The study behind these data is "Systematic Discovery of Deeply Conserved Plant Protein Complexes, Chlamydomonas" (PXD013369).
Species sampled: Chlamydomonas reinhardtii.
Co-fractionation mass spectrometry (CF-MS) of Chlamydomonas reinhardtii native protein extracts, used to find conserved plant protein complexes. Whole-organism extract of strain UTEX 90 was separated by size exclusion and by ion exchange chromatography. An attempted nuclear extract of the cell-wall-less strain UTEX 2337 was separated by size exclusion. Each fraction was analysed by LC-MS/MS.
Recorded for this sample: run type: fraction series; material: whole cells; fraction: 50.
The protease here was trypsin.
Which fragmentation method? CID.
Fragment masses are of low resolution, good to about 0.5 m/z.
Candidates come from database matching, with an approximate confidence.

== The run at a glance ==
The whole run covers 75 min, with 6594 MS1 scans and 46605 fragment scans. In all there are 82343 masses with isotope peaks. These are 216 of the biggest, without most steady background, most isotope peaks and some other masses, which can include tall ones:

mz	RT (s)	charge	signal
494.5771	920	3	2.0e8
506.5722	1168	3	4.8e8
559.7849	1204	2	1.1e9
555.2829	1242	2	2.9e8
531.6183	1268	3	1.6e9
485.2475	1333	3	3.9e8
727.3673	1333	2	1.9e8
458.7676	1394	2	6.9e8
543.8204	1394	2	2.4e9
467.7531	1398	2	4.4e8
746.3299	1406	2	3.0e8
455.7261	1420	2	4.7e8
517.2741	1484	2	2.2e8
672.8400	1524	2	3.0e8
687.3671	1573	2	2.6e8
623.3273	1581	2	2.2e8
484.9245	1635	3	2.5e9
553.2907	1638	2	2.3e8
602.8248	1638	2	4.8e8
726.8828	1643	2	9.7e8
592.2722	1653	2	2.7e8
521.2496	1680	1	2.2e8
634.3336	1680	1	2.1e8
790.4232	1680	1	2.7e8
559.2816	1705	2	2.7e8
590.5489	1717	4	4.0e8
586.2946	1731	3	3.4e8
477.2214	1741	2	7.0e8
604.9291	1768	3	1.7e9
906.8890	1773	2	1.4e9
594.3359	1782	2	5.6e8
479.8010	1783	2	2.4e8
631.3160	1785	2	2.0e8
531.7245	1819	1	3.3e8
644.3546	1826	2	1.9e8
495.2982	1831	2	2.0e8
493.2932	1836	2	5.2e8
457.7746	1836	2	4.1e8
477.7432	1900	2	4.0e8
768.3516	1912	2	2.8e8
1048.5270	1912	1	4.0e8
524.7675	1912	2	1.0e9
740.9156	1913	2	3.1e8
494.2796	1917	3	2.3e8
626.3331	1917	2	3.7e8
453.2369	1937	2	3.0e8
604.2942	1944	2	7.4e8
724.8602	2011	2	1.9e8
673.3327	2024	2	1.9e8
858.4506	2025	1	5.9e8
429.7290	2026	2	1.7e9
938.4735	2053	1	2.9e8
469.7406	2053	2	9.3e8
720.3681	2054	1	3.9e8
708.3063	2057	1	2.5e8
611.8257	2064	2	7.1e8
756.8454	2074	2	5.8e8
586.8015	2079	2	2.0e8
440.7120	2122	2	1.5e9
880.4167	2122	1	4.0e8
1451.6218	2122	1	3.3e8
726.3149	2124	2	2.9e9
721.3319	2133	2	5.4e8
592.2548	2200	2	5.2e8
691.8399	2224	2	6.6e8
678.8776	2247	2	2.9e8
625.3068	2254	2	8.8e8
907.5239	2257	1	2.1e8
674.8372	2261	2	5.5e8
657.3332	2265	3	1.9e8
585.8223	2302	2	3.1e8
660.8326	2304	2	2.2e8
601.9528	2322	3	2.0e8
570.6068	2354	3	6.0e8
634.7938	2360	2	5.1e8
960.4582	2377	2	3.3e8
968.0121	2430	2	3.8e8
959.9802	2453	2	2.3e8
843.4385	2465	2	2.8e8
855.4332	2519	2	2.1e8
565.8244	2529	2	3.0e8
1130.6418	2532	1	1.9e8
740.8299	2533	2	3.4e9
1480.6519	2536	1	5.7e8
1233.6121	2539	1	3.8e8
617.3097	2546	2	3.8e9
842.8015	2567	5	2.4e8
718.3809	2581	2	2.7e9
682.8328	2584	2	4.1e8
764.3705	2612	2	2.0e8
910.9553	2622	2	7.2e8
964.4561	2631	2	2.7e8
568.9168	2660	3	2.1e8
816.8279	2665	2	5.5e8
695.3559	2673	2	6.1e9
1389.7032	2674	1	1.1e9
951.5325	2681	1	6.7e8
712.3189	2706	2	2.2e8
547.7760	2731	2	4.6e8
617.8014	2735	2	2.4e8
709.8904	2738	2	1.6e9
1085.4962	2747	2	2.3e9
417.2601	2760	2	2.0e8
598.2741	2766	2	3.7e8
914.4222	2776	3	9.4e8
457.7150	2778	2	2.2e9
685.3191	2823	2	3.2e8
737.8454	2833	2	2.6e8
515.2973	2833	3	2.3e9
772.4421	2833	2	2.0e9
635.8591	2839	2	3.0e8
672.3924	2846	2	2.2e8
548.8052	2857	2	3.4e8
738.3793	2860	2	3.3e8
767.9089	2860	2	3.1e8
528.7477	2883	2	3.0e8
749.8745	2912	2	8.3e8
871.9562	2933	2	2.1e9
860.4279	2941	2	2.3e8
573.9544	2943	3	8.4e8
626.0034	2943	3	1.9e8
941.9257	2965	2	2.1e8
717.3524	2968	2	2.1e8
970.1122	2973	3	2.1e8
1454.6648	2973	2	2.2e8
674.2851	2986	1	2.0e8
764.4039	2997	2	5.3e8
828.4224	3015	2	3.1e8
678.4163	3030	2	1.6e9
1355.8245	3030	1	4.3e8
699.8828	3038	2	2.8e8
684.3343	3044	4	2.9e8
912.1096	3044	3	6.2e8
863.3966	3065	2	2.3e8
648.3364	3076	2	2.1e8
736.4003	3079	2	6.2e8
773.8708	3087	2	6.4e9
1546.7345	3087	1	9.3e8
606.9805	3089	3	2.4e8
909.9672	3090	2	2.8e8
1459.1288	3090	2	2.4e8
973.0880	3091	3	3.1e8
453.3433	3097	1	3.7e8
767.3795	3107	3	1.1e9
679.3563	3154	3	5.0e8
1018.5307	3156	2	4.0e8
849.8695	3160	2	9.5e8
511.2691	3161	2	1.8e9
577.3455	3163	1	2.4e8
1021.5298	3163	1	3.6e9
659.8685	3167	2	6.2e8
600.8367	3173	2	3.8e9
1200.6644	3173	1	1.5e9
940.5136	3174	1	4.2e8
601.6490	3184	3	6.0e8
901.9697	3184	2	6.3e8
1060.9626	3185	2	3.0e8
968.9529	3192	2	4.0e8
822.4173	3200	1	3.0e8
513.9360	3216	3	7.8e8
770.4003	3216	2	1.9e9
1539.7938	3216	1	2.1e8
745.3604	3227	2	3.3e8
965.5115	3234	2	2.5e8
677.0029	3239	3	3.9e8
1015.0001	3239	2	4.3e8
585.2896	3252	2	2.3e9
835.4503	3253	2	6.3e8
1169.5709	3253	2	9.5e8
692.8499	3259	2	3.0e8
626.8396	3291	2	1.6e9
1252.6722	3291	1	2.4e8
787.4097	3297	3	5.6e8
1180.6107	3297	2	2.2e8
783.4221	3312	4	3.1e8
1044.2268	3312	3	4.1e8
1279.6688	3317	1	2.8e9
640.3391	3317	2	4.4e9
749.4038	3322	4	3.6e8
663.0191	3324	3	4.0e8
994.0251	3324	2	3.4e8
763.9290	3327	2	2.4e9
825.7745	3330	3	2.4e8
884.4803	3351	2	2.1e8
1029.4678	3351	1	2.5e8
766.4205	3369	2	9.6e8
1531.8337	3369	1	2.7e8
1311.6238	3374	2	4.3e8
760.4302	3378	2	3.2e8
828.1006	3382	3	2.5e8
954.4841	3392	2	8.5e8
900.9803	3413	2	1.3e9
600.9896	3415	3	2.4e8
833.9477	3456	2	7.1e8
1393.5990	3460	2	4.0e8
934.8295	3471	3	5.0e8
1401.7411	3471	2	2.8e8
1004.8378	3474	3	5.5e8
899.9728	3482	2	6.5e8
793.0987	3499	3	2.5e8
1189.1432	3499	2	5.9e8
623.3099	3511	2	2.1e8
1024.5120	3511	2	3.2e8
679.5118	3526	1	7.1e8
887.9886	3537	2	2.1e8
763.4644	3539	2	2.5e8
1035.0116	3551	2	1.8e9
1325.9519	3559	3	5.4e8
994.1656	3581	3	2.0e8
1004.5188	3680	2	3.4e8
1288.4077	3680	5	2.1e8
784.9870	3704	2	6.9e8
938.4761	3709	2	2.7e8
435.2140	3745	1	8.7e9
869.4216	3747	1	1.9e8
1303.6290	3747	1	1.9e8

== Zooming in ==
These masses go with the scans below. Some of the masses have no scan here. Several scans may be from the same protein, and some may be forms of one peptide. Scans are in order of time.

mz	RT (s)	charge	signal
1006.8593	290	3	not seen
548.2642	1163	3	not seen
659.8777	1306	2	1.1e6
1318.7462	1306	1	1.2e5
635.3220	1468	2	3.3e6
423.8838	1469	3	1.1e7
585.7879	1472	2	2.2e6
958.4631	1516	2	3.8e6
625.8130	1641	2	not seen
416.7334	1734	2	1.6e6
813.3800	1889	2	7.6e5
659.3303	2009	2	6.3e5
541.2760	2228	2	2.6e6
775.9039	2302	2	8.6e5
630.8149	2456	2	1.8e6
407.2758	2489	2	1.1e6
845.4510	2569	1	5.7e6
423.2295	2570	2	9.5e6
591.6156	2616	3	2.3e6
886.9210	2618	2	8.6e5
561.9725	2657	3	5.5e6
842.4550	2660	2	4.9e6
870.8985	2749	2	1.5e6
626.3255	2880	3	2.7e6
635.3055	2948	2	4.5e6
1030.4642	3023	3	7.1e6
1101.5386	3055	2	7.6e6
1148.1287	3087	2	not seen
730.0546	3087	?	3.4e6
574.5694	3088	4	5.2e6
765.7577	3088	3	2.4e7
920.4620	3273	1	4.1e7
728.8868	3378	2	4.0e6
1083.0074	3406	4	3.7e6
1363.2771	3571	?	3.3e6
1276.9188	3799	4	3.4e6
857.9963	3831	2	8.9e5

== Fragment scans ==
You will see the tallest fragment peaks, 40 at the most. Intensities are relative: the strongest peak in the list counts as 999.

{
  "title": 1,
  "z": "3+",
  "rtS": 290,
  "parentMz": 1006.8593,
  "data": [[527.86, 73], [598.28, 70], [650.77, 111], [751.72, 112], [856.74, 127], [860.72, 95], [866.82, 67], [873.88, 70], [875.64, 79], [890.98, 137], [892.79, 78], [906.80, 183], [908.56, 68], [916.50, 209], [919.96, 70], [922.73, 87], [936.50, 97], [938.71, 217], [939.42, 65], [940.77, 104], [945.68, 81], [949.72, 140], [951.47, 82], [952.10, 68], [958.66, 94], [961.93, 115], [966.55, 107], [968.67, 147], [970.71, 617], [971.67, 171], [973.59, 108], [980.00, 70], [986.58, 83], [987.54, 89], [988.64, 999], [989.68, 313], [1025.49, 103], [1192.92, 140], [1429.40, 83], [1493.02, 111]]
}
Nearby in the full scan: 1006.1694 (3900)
Ions assigned: -
Sequences that fit: no peptide assigned

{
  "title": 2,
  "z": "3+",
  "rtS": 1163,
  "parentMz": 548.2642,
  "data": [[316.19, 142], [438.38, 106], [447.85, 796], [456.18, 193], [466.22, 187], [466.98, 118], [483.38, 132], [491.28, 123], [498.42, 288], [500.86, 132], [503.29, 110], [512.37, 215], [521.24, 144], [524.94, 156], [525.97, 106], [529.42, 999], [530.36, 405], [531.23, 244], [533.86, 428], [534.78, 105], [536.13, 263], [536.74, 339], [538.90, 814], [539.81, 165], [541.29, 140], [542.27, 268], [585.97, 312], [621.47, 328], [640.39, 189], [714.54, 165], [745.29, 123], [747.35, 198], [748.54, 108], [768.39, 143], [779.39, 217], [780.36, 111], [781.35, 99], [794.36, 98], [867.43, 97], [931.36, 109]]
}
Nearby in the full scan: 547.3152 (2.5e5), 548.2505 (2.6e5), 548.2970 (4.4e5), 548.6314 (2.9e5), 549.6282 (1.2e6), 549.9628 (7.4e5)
Ions assigned: 521.24 (y5) | 745.29 (y7 +SH) | 500.86 (y10²⁺ +GVV) | 529.42 (y11²⁺ +G) | 585.97 (y12²⁺ +I) | 621.47 (y13²⁺ +A) | 714.54 (y15²⁺ +GE) | 503.29 (y5-H2O) | 456.18 (b5-NH3) | 542.27 (precursor-H2O³⁺)
Sequences that fit: {"QSGEAIGGVVSHSDGSR": "90%"}

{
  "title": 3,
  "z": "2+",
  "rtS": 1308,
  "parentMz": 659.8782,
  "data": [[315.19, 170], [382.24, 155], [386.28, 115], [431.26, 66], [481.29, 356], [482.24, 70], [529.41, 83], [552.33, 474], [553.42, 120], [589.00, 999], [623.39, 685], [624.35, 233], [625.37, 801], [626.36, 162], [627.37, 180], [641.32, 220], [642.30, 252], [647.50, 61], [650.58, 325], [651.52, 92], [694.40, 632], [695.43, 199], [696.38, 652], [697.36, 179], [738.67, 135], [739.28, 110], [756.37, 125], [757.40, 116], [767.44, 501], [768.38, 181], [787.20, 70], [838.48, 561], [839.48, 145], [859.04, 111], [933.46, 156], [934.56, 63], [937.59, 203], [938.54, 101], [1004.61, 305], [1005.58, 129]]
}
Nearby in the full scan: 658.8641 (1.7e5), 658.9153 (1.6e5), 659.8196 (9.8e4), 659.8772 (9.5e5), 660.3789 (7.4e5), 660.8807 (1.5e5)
Ions assigned: 315.19 (y3 +PAK) | 386.28 (y4 +A) | 625.37 (y7 +PAA) | 696.38 (y8 +A) | 767.44 (y9 +A) | 838.48 (y10 +A) | 937.59 (y11 +V) | 589.00 (y14²⁺ +PAA) | 382.24 (b5) | 481.29 (b6 +V) | 552.33 (b7 +A) | 623.39 (b8 +A) | 694.40 (b9 +A) | 933.46 (b12 +PAA) | 1004.61 (b13 +A) | 650.58 (precursor-H2O²⁺) | 482.24 (b6 M+1) | 553.42 (b7 M+1) | 624.35 (b8 M+1) | 626.36 (y7 M+1) | 695.43 (b9 M+1) | 697.36 (y8 M+1) | 768.38 (y9 M+1) | 839.48 (y10 M+1) | 934.56 (b12 M+1) | 938.54 (y11 M+1) | 1005.58 (b13 M+1)
Sequences that fit: {"AAPAAVAAAPAAAPAK": "99%"}

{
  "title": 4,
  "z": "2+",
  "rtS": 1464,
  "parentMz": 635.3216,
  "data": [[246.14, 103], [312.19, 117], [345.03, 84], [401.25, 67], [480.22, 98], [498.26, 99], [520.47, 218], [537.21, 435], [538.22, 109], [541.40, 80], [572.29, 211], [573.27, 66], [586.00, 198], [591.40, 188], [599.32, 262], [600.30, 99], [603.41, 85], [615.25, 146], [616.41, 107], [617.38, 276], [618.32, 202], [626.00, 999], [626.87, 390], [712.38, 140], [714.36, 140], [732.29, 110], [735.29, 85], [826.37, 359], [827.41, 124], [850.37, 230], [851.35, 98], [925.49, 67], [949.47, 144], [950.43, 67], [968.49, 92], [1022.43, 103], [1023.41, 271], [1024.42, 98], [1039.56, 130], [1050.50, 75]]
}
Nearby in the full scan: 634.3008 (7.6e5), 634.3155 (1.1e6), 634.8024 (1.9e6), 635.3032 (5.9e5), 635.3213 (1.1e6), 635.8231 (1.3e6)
Ions assigned: 312.19 (y2 +HR) | 498.26 (y4 +AD) | 599.32 (y5 +T) | 712.38 (y6 +L) | 826.37 (y7 +N) | 925.49 (y8 +V) | 1039.56 (y9 +N) | 520.47 (y9²⁺) | 586.00 (y10²⁺ +M) | 345.03 (b3 +VMN) | 480.22 (y4-H2O) | 626.00 (precursor-H2O²⁺) | 600.30 (y5 M+1) | 827.41 (y7 M+1)
Sequences that fit: {"VMNVNLTADHR": "99%"}

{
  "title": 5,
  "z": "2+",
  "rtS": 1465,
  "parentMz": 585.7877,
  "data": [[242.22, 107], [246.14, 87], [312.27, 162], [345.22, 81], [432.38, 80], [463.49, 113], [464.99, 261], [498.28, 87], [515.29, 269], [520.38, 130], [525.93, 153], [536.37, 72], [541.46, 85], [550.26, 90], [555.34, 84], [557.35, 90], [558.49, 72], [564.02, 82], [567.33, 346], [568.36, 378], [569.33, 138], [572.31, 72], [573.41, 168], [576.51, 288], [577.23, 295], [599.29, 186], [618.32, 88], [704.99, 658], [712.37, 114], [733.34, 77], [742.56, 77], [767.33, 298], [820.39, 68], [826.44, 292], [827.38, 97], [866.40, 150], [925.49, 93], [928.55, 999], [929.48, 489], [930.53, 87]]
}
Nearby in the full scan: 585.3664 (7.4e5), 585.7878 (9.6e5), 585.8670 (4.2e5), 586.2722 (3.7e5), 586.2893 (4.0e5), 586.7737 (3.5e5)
Against scan 4, this peptide measures about 99.07 Da lighter. Shared peaks include scan 4's y2, y4, y5, y6, y7, y8 and y9²⁺. Shifted by that mass: scan 4's b3 to 246.14 (b2 here).
Ions assigned: 312.27 (y2 +HR) | 498.28 (y4 +AD) | 599.29 (y5 +T) | 712.37 (y6 +L) | 826.44 (y7 +N) | 925.49 (y8 +V) | 463.49 (y8²⁺) | 520.38 (y9²⁺ +N) | 246.14 (b2 +MN) | 345.22 (b3 +V) | 572.31 (b5 +NL) | 555.34 (b5-NH3) | 827.38 (y7 M+1)
Sequences that fit: {"MNVNLTADHR": "99%"}

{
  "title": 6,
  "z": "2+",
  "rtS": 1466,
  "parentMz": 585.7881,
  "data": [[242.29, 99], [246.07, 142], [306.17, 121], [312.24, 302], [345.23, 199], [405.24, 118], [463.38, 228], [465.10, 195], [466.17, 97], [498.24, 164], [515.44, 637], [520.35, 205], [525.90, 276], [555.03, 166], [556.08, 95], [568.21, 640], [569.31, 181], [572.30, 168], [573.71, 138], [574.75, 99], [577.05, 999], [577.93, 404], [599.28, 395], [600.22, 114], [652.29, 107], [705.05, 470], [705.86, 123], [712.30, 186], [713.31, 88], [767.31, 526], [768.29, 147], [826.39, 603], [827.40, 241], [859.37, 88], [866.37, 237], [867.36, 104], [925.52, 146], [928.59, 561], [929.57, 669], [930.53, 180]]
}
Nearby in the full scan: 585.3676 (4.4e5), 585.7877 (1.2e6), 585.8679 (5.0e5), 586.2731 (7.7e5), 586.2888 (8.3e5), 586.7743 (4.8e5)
Same precursor as scan 5 and at about the same time. Recurring here: scan 5's y2, y4, y5, y6, y7, y8, y8²⁺ and y9²⁺.
Ions assigned: 312.24 (y2 +HR) | 498.24 (y4 +AD) | 599.28 (y5 +T) | 712.30 (y6 +L) | 826.39 (y7 +N) | 925.52 (y8 +V) | 463.38 (y8²⁺) | 520.35 (y9²⁺ +N) | 246.07 (b2 +MN) | 345.23 (b3 +V) | 572.30 (b5 +NL) | 859.37 (b8 +TAD) | 577.05 (precursor-H2O²⁺) | 600.22 (y5 M+1) | 713.31 (y6 M+1) | 827.40 (y7 M+1)
Sequences that fit: {"MNVNLTADHR": "99%"}

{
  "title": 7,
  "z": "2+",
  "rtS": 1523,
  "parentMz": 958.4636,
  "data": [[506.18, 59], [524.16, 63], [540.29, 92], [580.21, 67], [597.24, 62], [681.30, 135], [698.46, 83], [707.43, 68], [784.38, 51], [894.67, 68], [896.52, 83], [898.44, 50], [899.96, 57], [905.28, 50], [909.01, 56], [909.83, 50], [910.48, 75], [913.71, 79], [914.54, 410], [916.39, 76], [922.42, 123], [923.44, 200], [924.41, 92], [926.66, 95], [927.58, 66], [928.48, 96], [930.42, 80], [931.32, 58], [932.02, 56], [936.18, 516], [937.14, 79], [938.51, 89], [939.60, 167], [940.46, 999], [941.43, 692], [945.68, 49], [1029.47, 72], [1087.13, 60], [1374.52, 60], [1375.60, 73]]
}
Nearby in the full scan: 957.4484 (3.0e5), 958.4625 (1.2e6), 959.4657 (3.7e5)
Ions assigned: 698.46 (y6) | 681.30 (y6-NH3) | 928.48 (y8-NH3)
Sequences that fit: {"PC[Carbamidomethyl]SSSVVPRC[Carbamidomethyl]SSLHVSR isolated at M+1": "30%", "KC[Carbamidomethyl]DAELEDEAAAAPQPAK isolated at M+2": "10%", "other": "60%"}
The evidence is split between these peptides.

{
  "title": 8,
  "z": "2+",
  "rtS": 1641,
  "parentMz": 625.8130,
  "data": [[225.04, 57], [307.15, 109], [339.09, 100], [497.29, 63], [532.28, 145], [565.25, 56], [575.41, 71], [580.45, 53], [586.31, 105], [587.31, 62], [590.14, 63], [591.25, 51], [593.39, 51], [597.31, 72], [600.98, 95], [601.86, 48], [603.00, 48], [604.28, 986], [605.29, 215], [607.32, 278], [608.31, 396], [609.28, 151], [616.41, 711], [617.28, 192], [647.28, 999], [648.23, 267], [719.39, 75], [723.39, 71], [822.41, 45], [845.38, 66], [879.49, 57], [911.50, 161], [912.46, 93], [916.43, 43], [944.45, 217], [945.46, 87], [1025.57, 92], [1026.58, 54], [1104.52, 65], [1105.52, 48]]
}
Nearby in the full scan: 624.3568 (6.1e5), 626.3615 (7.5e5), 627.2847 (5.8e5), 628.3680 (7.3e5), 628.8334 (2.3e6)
Ions assigned: 307.15 (y2 +C[Carbamidomethyl]K) | 604.28 (y5 +PTV) | 719.39 (y6 +D) | 532.28 (b4) | 647.28 (b5 +D) | 845.38 (b7 +PT) | 944.45 (b8 +V) | 1104.52 (b9 +C[Carbamidomethyl]) | 586.31 (y5-H2O) | 916.43 (a8) | 616.41 (precursor-H2O²⁺) | 605.29 (y5 M+1) | 648.23 (b5 M+1) | 945.46 (b8 M+1) | 1105.52 (b9 M+1)
Sequences that fit: {"IRFDDPTVC[Carbamidomethyl]K": "99%"}

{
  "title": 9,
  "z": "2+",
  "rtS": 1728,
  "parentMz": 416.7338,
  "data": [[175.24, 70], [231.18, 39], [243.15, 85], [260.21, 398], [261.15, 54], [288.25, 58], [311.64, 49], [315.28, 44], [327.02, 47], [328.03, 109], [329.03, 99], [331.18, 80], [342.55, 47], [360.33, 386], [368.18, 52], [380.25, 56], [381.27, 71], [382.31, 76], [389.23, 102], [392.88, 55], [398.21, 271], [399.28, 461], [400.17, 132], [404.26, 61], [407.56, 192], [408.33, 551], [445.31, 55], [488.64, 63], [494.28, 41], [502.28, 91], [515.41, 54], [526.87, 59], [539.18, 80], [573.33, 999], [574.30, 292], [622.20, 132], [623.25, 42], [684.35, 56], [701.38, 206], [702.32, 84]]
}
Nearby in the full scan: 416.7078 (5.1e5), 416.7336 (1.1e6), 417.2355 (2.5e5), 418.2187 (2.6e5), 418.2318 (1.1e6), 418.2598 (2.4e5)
Ions assigned: 331.18 (y3 +LAK) | 573.33 (y5 +EL) | 701.38 (y7 +AG) | 260.21 (b3 +MAG) | 389.23 (b4 +E) | 502.28 (b5 +L) | 684.35 (y7-NH3) | 175.24 (a2) | 407.56 (precursor-H2O²⁺) | 574.30 (y5 M+1) | 702.32 (y7 M+1)
Sequences that fit: {"MAGELLAK": "40%", "other": "60%"}

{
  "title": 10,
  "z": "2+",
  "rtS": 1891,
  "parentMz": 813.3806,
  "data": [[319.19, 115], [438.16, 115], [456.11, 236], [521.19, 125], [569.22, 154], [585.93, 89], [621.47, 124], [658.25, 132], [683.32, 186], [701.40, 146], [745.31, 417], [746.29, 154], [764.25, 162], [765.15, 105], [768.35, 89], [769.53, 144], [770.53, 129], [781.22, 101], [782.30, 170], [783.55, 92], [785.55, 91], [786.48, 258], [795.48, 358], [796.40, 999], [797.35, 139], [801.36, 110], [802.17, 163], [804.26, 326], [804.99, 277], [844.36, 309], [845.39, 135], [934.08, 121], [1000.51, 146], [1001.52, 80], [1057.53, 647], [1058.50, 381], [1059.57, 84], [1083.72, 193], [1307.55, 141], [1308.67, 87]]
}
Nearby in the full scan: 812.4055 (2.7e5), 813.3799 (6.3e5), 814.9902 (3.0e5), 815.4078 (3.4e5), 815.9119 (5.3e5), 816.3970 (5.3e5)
Against scan 2, this peptide measures about 17.02 Da lighter. Recurring here: scan 2's y5, y7, y12²⁺ and y13²⁺.
Ions assigned: 319.19 (y3 +GSR) | 521.19 (y5 +SD) | 658.25 (y6 +H) | 745.31 (y7 +S) | 844.36 (y8 +V) | 1000.51 (y10 +GV) | 1057.53 (y11 +G) | 585.93 (y12²⁺ +I) | 621.47 (y13²⁺ +A) | 456.11 (b5) | 569.22 (b6 +I) | 683.32 (b8 +GG) | 782.30 (b9 +V) | 1307.55 (b14) | 438.16 (b5-H2O) | 764.25 (b9-H2O) | 804.26 (precursor-H2O²⁺) | 746.29 (y7 M+1) | 765.15 (b9-H2O M+1) | 845.39 (y8 M+1) | 1001.52 (y10 M+1) | 1058.50 (y11 M+1) | 1308.67 (b14 M+1)
Sequences that fit: {"[Gln->pyro-Glu]-QSGEAIGGVVSHSDGSR": "99%"}

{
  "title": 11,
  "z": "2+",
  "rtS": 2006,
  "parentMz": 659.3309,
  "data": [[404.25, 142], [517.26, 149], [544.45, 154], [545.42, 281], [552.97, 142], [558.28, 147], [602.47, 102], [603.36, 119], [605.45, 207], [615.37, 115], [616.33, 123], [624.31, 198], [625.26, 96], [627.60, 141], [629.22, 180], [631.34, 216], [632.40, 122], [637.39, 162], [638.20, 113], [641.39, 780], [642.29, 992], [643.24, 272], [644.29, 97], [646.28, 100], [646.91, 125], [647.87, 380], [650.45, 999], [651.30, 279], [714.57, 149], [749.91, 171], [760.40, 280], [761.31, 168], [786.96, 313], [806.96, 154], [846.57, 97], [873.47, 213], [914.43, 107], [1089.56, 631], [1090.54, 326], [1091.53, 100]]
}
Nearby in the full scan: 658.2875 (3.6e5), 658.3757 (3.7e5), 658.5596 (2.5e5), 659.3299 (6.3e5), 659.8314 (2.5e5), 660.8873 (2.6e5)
Ions assigned: 404.25 (y3 +EQK) | 517.26 (y4 +L) | 646.28 (y5 +E) | 760.40 (y6 +N) | 873.47 (y7 +L) | 1089.56 (y9 +SE) | 545.42 (y9²⁺) | 558.28 (b5) | 914.43 (b8 +NEL) | 650.45 (precursor-H2O²⁺) | 761.31 (y6 M+1) | 1090.54 (y9 M+1)
Sequences that fit: {"VESELNELEQK": "99%"}

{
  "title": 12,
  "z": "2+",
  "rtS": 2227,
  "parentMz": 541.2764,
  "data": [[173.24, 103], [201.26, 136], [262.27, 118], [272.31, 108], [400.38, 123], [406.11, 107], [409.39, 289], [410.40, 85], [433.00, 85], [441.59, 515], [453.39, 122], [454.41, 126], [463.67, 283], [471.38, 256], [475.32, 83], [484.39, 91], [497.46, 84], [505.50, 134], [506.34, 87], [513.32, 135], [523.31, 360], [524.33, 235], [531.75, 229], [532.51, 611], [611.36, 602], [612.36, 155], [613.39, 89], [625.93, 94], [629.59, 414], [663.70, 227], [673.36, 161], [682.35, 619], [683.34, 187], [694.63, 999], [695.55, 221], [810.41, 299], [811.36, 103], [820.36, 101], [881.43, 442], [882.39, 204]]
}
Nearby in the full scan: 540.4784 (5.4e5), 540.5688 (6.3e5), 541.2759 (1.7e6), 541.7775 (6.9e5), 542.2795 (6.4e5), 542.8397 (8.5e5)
Ions assigned: 262.27 (y2 +SR) | 409.39 (y3 +F) | 611.36 (y5 +AM) | 682.35 (y6 +A) | 810.41 (y7 +Q) | 881.43 (y8 +A) | 441.59 (y8²⁺) | 201.26 (b2 +SL) | 272.31 (b3 +A) | 400.38 (b4 +Q) | 471.38 (b5 +A) | 673.36 (b7 +AM) | 820.36 (b8 +F) | 523.31 (y4-NH3) | 453.39 (b5-H2O) | 173.24 (a2) | 532.51 (precursor-H2O²⁺) | 410.40 (y3 M+1) | 612.36 (y5 M+1) | 683.34 (y6 M+1) | 811.36 (y7 M+1) | 882.39 (y8 M+1)
Sequences that fit: {"SLAQAAMFSR": "99%"}

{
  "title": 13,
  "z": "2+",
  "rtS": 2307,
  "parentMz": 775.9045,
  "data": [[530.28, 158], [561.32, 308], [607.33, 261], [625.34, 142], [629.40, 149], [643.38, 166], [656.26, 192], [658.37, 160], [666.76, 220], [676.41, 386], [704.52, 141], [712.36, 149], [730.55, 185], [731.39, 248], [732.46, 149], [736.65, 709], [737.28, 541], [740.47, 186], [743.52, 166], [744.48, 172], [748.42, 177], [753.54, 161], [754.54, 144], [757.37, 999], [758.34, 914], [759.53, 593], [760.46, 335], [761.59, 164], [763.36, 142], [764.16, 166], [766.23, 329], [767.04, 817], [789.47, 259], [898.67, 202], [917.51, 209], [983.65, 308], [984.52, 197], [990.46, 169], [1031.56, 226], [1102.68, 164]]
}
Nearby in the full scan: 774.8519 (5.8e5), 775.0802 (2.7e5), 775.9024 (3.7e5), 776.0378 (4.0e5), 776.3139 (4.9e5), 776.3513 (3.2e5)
Ions assigned: 561.32 (y4) | 676.41 (y5 +D) | 789.47 (y6 +I) | 917.51 (y7 +K) | 1031.56 (y8 +N) | 1102.68 (y9 +A) | 740.47 (y12²⁺ +FTE) | 990.46 (b9) | 658.37 (y5-H2O) | 767.04 (precursor-H2O²⁺)
Sequences that fit: {"AFTEANKIDLIC[Carbamidomethyl]R": "99%"}

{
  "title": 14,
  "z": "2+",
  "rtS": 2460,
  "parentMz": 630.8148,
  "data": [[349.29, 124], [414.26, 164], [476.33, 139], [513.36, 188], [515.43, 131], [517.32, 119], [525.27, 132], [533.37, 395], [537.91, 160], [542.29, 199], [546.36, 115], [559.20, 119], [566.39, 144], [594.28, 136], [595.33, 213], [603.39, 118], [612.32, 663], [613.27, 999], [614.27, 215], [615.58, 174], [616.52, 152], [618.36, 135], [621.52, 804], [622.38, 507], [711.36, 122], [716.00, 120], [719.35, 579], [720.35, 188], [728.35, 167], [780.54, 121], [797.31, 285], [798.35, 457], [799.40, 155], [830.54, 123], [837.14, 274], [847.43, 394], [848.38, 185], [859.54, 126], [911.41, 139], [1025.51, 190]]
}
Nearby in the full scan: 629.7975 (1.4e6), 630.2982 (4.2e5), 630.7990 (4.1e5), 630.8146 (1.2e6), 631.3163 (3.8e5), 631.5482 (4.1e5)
Ions assigned: 476.33 (y4) | 533.37 (y5 +G) | 719.35 (y6 +W) | 847.43 (y7 +Q) | 537.91 (y9²⁺ +NL) | 595.33 (y10²⁺ +D) | 414.26 (b4) | 542.29 (b5 +Q) | 728.35 (b6 +W) | 525.27 (b5-NH3) | 711.36 (b6-NH3) | 621.52 (precursor-H2O²⁺) | 720.35 (y6 M+1) | 848.38 (y7 M+1)
Sequences that fit: {"ADNLQWGSLEK": "99%"}

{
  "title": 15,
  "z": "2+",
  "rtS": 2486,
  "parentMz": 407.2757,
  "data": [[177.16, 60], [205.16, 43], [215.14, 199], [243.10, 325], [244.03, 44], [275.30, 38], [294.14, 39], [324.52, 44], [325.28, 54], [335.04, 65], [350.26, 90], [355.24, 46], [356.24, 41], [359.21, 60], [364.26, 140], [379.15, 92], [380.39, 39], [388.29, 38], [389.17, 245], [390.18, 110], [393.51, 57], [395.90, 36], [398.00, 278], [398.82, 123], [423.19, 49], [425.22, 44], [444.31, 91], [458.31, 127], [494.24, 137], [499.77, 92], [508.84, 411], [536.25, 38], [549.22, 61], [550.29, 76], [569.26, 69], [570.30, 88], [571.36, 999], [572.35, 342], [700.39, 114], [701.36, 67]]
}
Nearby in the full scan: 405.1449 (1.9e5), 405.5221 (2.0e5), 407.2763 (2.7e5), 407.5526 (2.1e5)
Ions assigned: 359.21 (y3 +LVK) | 458.31 (y4 +V) | 571.36 (y5 +I) | 700.39 (y6 +E) | 243.10 (b2 +LE) | 550.29 (b5-H2O) | 215.14 (a2) | 572.35 (y5 M+1) | 701.36 (y6 M+1)
Sequences that fit: {"LEIVLVK": "98%"}

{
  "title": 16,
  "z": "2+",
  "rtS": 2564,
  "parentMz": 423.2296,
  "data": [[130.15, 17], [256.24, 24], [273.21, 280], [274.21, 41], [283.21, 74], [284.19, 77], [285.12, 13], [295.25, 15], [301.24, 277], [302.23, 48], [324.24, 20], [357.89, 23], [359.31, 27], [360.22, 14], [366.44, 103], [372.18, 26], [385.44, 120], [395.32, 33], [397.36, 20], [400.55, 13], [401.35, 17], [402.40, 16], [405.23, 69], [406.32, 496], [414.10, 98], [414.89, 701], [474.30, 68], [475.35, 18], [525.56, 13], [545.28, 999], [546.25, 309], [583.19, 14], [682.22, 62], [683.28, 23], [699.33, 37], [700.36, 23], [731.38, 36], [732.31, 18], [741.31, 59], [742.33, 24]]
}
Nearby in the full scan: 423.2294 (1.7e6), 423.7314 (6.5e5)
Ions assigned: 359.31 (y3 +LVK) | 474.30 (y4 +D) | 545.28 (y5 +A) | 731.38 (y6 +W) | 366.44 (y6²⁺) | 301.24 (b2 +NW) | 372.18 (b3 +A) | 699.33 (b6 +DLV) | 283.21 (b2-H2O) | 284.19 (b2-NH3) | 273.21 (a2 or y5²⁺) | 414.10 (precursor-H2O²⁺) | 475.35 (y4 M+1) | 546.25 (y5 M+1) | 732.31 (y6 M+1)
Sequences that fit: {"NWADLVK": "99%"}

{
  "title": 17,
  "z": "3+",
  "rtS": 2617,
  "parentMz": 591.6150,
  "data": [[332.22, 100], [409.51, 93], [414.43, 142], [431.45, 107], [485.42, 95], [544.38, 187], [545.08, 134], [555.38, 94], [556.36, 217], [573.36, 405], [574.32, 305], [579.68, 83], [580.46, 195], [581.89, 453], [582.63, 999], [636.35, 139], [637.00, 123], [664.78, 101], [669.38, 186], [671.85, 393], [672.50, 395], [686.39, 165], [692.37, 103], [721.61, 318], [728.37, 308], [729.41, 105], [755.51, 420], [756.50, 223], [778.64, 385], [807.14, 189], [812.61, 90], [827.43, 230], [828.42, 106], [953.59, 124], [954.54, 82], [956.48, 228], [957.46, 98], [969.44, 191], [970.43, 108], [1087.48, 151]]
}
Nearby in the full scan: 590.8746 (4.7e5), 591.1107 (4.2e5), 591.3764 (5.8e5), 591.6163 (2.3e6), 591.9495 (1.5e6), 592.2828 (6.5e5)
Ions assigned: 728.37 (y6) | 827.43 (y7 +V) | 414.43 (y7²⁺) | 956.48 (y8 +E) | 1087.48 (y9 +M) | 544.38 (y9²⁺) | 671.85 (y12²⁺ +AAI) | 721.61 (y13²⁺ +V) | 778.64 (y14²⁺ +N) | 807.14 (y15²⁺ +G) | 332.22 (b3 +C[Carbamidomethyl]GN) | 573.36 (b6 +VAA) | 686.39 (b7 +I) | 409.51 (b8²⁺ +M) | 669.38 (b7-NH3) | 636.35 (y11²⁺ or b12-H2O²⁺) | 729.41 (y6 M+1) | 828.42 (y7 M+1) | 957.46 (y8 M+1)
Sequences that fit: {"C[Carbamidomethyl]GNVAAIMEVDEHLSK": "99%"}

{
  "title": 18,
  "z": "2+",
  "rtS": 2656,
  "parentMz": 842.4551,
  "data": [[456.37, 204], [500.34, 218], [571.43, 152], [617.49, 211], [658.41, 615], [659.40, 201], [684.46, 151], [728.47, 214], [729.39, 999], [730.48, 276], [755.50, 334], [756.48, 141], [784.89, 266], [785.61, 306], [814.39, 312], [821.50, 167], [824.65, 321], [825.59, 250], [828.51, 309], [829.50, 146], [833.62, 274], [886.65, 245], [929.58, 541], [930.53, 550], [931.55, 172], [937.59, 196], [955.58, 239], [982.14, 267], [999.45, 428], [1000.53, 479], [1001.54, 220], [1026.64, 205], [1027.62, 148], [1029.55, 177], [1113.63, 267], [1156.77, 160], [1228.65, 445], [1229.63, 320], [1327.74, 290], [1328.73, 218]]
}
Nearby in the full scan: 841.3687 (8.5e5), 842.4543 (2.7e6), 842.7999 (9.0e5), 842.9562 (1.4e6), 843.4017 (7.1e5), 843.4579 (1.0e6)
Ions assigned: 500.34 (y5) | 658.41 (y7 +GT) | 729.39 (y8 +A) | 828.51 (y9 +V) | 929.58 (y10 +T) | 1000.53 (y11 +A) | 1113.63 (y12 +L) | 1228.65 (y13 +D) | 1327.74 (y14 +V) | 728.47 (y15²⁺ +K) | 784.89 (y16²⁺ +L) | 456.37 (b4) | 571.43 (b5 +D) | 684.46 (b6 +L) | 755.50 (b7 +A) | 955.58 (b9 +TV) | 1026.64 (b10 +A) | 937.59 (b9-H2O) | 833.62 (precursor-H2O²⁺) | 659.40 (y7 M+1) | 730.48 (y8 M+1) | 756.48 (b7 M+1) | 829.50 (y9 M+1) | 1001.54 (y11 M+1) | 1027.62 (b10 M+1) | 1229.63 (y13 M+1) | 1328.73 (y14 M+1)
Sequences that fit: {"DLKVDLATVAGTGPNGR": "99%"}

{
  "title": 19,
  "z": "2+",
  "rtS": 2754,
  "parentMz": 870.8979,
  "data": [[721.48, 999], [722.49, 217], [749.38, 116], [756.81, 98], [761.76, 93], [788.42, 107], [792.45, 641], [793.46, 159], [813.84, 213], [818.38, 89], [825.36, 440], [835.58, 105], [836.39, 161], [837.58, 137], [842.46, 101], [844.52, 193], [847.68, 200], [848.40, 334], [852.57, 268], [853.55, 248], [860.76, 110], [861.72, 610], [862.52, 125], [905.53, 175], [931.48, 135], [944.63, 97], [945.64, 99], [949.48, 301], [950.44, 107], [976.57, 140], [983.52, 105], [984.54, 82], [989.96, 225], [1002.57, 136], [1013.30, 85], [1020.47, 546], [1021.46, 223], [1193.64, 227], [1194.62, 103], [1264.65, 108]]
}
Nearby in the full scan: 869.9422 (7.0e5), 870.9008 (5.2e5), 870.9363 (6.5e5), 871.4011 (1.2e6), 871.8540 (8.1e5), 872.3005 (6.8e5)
Ions assigned: 721.48 (y6) | 792.45 (y7 +A) | 905.53 (y8 +L) | 976.57 (y9 +A) | 1193.64 (y11 +GC[Carbamidomethyl]) | 1264.65 (y12 +A) | 836.39 (b8) | 949.48 (b9 +L) | 1020.47 (b10 +A) | 818.38 (b8-H2O) | 931.48 (b9-H2O) | 1002.57 (b10-H2O) | 861.72 (precursor-H2O²⁺) | 722.49 (y6 M+1) | 793.46 (y7 M+1) | 950.44 (b9 M+1) | 1021.46 (b10 M+1) | 1194.62 (y11 M+1)
Sequences that fit: {"EAFEAGC[Carbamidomethyl]ALAPDNTFK": "90%"}

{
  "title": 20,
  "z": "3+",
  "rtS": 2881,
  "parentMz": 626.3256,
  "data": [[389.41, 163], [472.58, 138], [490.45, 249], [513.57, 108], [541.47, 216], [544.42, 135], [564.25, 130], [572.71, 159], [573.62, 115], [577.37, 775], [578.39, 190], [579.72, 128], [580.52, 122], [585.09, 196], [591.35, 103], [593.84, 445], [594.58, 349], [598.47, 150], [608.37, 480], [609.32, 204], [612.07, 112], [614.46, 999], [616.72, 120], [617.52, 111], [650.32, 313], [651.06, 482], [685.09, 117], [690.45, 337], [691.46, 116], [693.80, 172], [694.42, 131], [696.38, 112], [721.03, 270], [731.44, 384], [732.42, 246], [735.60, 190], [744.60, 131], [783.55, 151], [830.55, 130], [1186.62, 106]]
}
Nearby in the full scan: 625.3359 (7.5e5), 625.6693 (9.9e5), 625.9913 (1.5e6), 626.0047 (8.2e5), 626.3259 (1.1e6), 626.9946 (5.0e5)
Ions assigned: 389.41 (y3 +VDR) | 490.45 (y4 +T) | 577.37 (y5 +S) | 690.45 (y6 +L) | 564.25 (y15³⁺) | 544.42 (b9²⁺) | 1186.62 (b10 +V) | 593.84 (b10²⁺) | 650.32 (b11²⁺ +L) | 693.80 (b12²⁺ +S) | 744.60 (b13²⁺ +T) | 585.09 (b10-H2O²⁺) | 685.09 (b12-H2O²⁺) | 735.60 (b13-H2O²⁺) | 578.39 (y5 M+1) | 691.46 (y6 M+1)
Sequences that fit: {"WLVHETTYGVLSTVDR isolated at M+1": "85%", "other": "15%"}

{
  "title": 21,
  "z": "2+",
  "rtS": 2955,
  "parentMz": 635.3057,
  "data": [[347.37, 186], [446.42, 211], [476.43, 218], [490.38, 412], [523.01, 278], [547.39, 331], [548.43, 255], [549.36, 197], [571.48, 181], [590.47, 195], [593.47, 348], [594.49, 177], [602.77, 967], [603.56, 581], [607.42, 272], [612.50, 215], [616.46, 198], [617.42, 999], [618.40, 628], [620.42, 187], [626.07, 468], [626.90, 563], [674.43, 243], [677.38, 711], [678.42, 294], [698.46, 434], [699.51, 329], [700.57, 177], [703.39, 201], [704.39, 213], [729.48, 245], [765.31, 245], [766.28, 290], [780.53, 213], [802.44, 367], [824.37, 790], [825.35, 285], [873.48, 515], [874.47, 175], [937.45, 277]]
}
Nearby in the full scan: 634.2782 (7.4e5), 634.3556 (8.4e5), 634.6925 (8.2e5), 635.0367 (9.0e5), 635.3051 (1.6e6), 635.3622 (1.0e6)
Ions assigned: 620.42 (y5) | 677.38 (y6 +G) | 824.37 (y7 +F) | 937.45 (y8 +L) | 571.48 (y10²⁺ +GF) | 446.42 (b5) | 593.47 (b6 +F) | 703.39 (b8-H2O) | 626.07 (precursor-H2O²⁺) | 594.49 (b6 M+1) | 678.42 (y6 M+1) | 825.35 (y7 M+1)
Sequences that fit: {"GAGFLFGADVC[Carbamidomethyl]R": "95%"}

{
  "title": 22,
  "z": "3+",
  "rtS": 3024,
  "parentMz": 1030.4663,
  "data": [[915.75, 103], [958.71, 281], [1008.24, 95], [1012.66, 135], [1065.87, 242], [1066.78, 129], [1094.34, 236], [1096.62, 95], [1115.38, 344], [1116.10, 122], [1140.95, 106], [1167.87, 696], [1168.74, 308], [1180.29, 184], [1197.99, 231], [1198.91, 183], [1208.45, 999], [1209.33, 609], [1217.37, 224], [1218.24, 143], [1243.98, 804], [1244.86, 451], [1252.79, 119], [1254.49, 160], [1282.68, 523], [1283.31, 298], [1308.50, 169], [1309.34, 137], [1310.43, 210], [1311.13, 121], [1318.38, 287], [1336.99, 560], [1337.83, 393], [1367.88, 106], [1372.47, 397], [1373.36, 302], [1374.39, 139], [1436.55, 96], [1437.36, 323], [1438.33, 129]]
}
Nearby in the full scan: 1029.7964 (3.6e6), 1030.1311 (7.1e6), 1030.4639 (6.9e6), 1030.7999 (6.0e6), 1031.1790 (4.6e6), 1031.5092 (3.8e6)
Ions assigned: 958.71 (y17²⁺) | 1008.24 (y18²⁺ +V) | 1065.87 (y19²⁺ +D) | 1208.45 (y22²⁺ +GEV) | 1243.98 (y23²⁺ +A) | 1308.50 (y24²⁺ +E) | 1336.99 (y25²⁺ +G) | 1372.47 (y26²⁺ +A) | 1436.55 (y27²⁺ +E) | 1167.87 (b23²⁺) | 1115.38 (y9 or y20²⁺)
Sequences that fit: {"SQEAGEAGEVDVSMALAQQATEMQAQHDR isolated at M+2": "35%", "SQEAGEAGEVDVSMALAQQATEMQ[Deamidated]AQHDR isolated at M+1": "15%", "SQEAGEAGEVDVSMALAQQATEMQAQ[Deamidated]HDR isolated at M+1": "15%", "SQEAGEAGEVDVSMALAQQ[Deamidated]ATEMQAQHDR isolated at M+1": "10%", "other": "25%"}
Either deamidation, or the instrument picked a heavier isotope.

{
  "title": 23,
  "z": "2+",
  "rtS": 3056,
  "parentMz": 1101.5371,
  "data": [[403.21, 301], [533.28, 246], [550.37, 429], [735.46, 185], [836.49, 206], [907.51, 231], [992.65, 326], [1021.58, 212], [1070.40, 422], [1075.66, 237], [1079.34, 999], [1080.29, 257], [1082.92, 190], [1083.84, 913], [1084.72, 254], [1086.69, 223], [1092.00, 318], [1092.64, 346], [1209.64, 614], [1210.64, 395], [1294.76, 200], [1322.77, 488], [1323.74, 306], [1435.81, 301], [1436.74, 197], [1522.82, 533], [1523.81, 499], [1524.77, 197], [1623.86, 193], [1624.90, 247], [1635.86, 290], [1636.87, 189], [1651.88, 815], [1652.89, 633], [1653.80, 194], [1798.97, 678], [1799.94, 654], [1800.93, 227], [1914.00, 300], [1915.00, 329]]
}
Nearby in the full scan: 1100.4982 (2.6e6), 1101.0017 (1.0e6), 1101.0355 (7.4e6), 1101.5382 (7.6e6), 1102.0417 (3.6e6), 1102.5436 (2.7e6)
Ions assigned: -
Sequences that fit: none found

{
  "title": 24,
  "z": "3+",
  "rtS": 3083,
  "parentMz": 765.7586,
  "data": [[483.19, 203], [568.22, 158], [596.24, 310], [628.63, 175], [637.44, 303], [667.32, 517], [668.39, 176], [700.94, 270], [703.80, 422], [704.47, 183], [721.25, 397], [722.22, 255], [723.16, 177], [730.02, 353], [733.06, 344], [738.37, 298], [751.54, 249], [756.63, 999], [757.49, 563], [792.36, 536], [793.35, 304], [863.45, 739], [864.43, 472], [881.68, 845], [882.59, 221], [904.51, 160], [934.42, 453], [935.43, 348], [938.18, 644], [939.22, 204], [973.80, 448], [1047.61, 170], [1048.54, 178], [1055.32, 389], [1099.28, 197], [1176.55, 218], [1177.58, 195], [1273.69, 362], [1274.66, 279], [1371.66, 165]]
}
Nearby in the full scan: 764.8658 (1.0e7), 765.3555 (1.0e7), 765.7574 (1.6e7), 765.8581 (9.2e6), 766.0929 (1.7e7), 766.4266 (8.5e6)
Ions assigned: 904.51 (y7) | 881.68 (y15²⁺) | 938.18 (y16²⁺ +I) | 973.80 (y17²⁺ +A) | 1055.32 (y18²⁺ +Y) | 703.80 (y18³⁺) | 733.06 (y19³⁺ +S)
Sequences that fit: {"VSYAITTDKLDALYQQLKPK": "90%"}

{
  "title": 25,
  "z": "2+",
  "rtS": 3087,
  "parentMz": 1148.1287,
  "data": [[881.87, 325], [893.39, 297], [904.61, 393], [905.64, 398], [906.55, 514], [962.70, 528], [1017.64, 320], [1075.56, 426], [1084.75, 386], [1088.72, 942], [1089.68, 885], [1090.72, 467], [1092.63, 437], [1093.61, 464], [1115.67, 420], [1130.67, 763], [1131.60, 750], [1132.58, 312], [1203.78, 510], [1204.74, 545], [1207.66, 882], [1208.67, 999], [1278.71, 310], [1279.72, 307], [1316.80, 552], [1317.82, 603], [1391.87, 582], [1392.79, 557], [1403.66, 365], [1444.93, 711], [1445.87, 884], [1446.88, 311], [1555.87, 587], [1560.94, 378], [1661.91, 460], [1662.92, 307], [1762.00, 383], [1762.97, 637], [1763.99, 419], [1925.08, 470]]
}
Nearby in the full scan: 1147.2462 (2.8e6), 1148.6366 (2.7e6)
Ions assigned: 904.61 (y7) | 1017.64 (y8 +L) | 1088.72 (y9 +A) | 1203.78 (y10 +D) | 1316.80 (y11 +L) | 1444.93 (y12 +K) | 1762.00 (y15 +TTD) | 1092.63 (b10) | 1207.66 (b11 +D) | 1278.71 (b12 +A) | 1391.87 (b13 +L) | 1279.72 (b12 M+1) | 1392.79 (b13 M+1)
Sequences that fit: {"VSYAITTDKLDALYQQLKPK": "99%"}

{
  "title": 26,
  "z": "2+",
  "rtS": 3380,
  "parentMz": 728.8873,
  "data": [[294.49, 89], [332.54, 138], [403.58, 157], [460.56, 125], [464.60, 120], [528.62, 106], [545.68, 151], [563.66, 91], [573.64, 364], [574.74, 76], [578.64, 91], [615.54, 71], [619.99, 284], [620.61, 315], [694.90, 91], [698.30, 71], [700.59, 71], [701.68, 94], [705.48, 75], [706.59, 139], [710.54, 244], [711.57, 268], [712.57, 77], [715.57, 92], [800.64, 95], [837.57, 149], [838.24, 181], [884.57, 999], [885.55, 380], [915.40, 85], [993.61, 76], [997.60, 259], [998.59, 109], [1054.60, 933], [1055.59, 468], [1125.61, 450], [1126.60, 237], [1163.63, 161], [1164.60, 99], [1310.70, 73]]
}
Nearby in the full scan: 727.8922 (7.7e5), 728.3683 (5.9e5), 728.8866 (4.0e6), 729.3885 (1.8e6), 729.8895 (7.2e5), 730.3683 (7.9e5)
Ions assigned: 294.49 (y2 +FK) | 464.60 (y4 +GL) | 884.57 (y7 +C[Carbamidomethyl]PY) | 997.60 (y8 +L) | 1054.60 (y9 +G) | 1125.61 (y10 +A) | 563.66 (y10²⁺) | 619.99 (y11²⁺ +L) | 332.54 (b3 +FAL) | 403.58 (b4 +A) | 460.56 (b5 +G) | 573.64 (b6 +L) | 993.61 (b9 +C[Carbamidomethyl]PY) | 1163.63 (b11 +GL) | 1310.70 (b12 +F) | 706.59 (y6-H2O) | 715.57 (b7-H2O) | 705.48 (a7) | 574.74 (b6 M+1) | 885.55 (y7 M+1) | 998.59 (y8 M+1) | 1055.59 (y9 M+1) | 1126.60 (y10 M+1) | 1164.60 (b11 M+1)
Sequences that fit: {"FALAGLC[Carbamidomethyl]PYGLFK": "99%"}

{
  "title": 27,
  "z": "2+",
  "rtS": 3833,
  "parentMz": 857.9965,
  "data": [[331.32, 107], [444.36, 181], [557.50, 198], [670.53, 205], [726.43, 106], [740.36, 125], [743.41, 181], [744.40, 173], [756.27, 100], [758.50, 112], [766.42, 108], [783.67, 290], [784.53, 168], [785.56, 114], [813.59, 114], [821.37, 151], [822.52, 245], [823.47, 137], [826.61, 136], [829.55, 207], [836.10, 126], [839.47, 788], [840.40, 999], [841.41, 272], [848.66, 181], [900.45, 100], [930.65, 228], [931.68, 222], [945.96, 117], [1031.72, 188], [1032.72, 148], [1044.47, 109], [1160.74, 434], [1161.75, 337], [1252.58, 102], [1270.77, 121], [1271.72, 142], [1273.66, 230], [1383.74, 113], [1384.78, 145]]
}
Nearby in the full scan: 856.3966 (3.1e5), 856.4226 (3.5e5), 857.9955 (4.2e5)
Ions assigned: 331.32 (y3 +ALK) | 444.36 (y4 +L) | 557.50 (y5 +L) | 670.53 (y6 +L) | 783.67 (y7 +L) | 930.65 (y8 +F) | 1031.72 (y9 +T) | 1160.74 (y10 +E) | 1044.47 (b9) | 1270.77 (b11 +LL) | 1383.74 (b12 +L) | 766.42 (b7-H2O) | 848.66 (precursor-H2O²⁺) | 784.53 (y7 M+1) | 1032.72 (y9 M+1) | 1161.75 (y10 M+1)
Sequences that fit: {"GFYSVETFLLLLALK isolated at M+1": "99%"}

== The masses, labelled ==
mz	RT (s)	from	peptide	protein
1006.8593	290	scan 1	unknown	-
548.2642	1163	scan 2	QSGEAIGGVVSHSDGSR	CREG-like beta-barrel domain-containing protein (A0A2K3DAH2)
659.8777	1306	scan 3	AAPAAVAAAPAAAPAK	Dihydrolipoamide acetyltransferase component of pyruvate dehydrogenase complex (A0A2K3DW88)
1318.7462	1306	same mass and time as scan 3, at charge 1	AAPAAVAAAPAAAPAK	Dihydrolipoamide acetyltransferase component of pyruvate dehydrogenase complex (A0A2K3DW88)
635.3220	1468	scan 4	VMNVNLTADHR	Dihydrolipoamide acetyltransferase component of pyruvate dehydrogenase complex (A0A2K3DW88)
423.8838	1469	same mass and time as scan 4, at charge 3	VMNVNLTADHR	Dihydrolipoamide acetyltransferase component of pyruvate dehydrogenase complex (A0A2K3DW88)
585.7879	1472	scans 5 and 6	MNVNLTADHR	Dihydrolipoamide acetyltransferase component of pyruvate dehydrogenase complex (A0A2K3DW88)
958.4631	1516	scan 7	PC[Carbamidomethyl]SSSVVPRC[Carbamidomethyl]SSLHVSR isolated at M+1 (only a guess)	-
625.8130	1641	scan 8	IRFDDPTVC[Carbamidomethyl]K	Luc7-like protein (A0A2K3CY04)
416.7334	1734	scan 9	MAGELLAK (only a guess)	Protein SGT1 homolog (A0A2K3D3K8), if the peptide is right
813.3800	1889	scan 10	[Gln->pyro-Glu]-QSGEAIGGVVSHSDGSR	CREG-like beta-barrel domain-containing protein (A0A2K3DAH2)
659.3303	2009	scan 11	VESELNELEQK	Protein SGT1 homolog (A0A2K3D3K8)
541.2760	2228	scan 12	SLAQAAMFSR	CREG-like beta-barrel domain-containing protein (A0A2K3DAH2)
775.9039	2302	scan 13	AFTEANKIDLIC[Carbamidomethyl]R	Serine/threonine-protein phosphatase (A8JDN1)
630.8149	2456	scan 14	ADNLQWGSLEK	Protein SGT1 homolog (A0A2K3D3K8)
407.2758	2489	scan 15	LEIVLVK	Protein SGT1 homolog (A0A2K3D3K8)
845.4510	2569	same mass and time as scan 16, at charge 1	NWADLVK	Dihydrolipoamide acetyltransferase component of pyruvate dehydrogenase complex (A0A2K3DW88)
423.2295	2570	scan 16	NWADLVK	Dihydrolipoamide acetyltransferase component of pyruvate dehydrogenase complex (A0A2K3DW88)
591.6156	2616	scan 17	C[Carbamidomethyl]GNVAAIMEVDEHLSK	Serine/threonine-protein phosphatase (A8JDN1)
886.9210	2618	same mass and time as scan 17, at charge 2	C[Carbamidomethyl]GNVAAIMEVDEHLSK	Serine/threonine-protein phosphatase (A8JDN1)
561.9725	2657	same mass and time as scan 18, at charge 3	DLKVDLATVAGTGPNGR	Dihydrolipoamide acetyltransferase component of pyruvate dehydrogenase complex (A0A2K3DW88)
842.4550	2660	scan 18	DLKVDLATVAGTGPNGR	Dihydrolipoamide acetyltransferase component of pyruvate dehydrogenase complex (A0A2K3DW88)
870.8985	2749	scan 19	EAFEAGC[Carbamidomethyl]ALAPDNTFK	Protein SGT1 homolog (A0A2K3D3K8)
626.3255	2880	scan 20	WLVHETTYGVLSTVDR isolated at M+1	CREG-like beta-barrel domain-containing protein (A0A2K3DAH2)
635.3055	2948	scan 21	GAGFLFGADVC[Carbamidomethyl]R	Serine/threonine-protein phosphatase (A8JDN1)
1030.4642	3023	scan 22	SQEAGEAGEVDVSMALAQQATEMQAQHDR isolated at M+2 (only a guess)	Luc7-like protein (A0A2K3CY04), if the peptide is right
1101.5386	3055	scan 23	unknown	-
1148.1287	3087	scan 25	VSYAITTDKLDALYQQLKPK	Dihydrolipoamide acetyltransferase component of pyruvate dehydrogenase complex (A0A2K3DW88)
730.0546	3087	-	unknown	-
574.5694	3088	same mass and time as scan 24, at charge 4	VSYAITTDKLDALYQQLKPK	Dihydrolipoamide acetyltransferase component of pyruvate dehydrogenase complex (A0A2K3DW88)
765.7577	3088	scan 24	VSYAITTDKLDALYQQLKPK	Dihydrolipoamide acetyltransferase component of pyruvate dehydrogenase complex (A0A2K3DW88)
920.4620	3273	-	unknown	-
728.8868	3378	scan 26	FALAGLC[Carbamidomethyl]PYGLFK	Luc7-like protein (A0A2K3CY04)
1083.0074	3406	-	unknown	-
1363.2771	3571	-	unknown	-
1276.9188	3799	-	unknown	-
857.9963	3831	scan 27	GFYSVETFLLLLALK isolated at M+1	Serine/threonine-protein phosphatase (A8JDN1)

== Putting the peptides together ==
- Scans 2, 10, 12 and 20: 3 peptides of CREG-like beta-barrel domain-containing protein (CHLRE_10g440700v5, A0A2K3DAH2). These scans cover residues 65-97 and 186-195 of its 304 residues.
- Scans 3, 4, 5, 6, 16, 18, 24 and 25: 6 peptides of Dihydrolipoamide acetyltransferase component of pyruvate dehydrogenase complex (CHLRE_03g158900v5, A0A2K3DW88). These scans cover residues 198-214, 237-252, 298-317, 388-394 and 458-468 of its 494 residues.
- Scans 8 and 26: 2 peptides of Luc7-like protein (CHLRE_14g621300v5, A0A2K3CY04). These scans cover residues 29-51 of its 410 residues. Scan 22 may belong here too.
- Scans 11, 14, 15 and 19: 4 peptides of Protein SGT1 homolog (CHLRE_12g513600v5, A0A2K3D3K8). These scans cover residues 91-106, 269-286 and 319-329 of its 396 residues. Scan 9 may belong here too.
- Scans 13, 17, 21 and 27: 4 peptides of Serine/threonine-protein phosphatase (CHLRE_12g494900v5, A8JDN1). These scans cover residues 87-101, 212-236 and 266-281 of its 307 residues.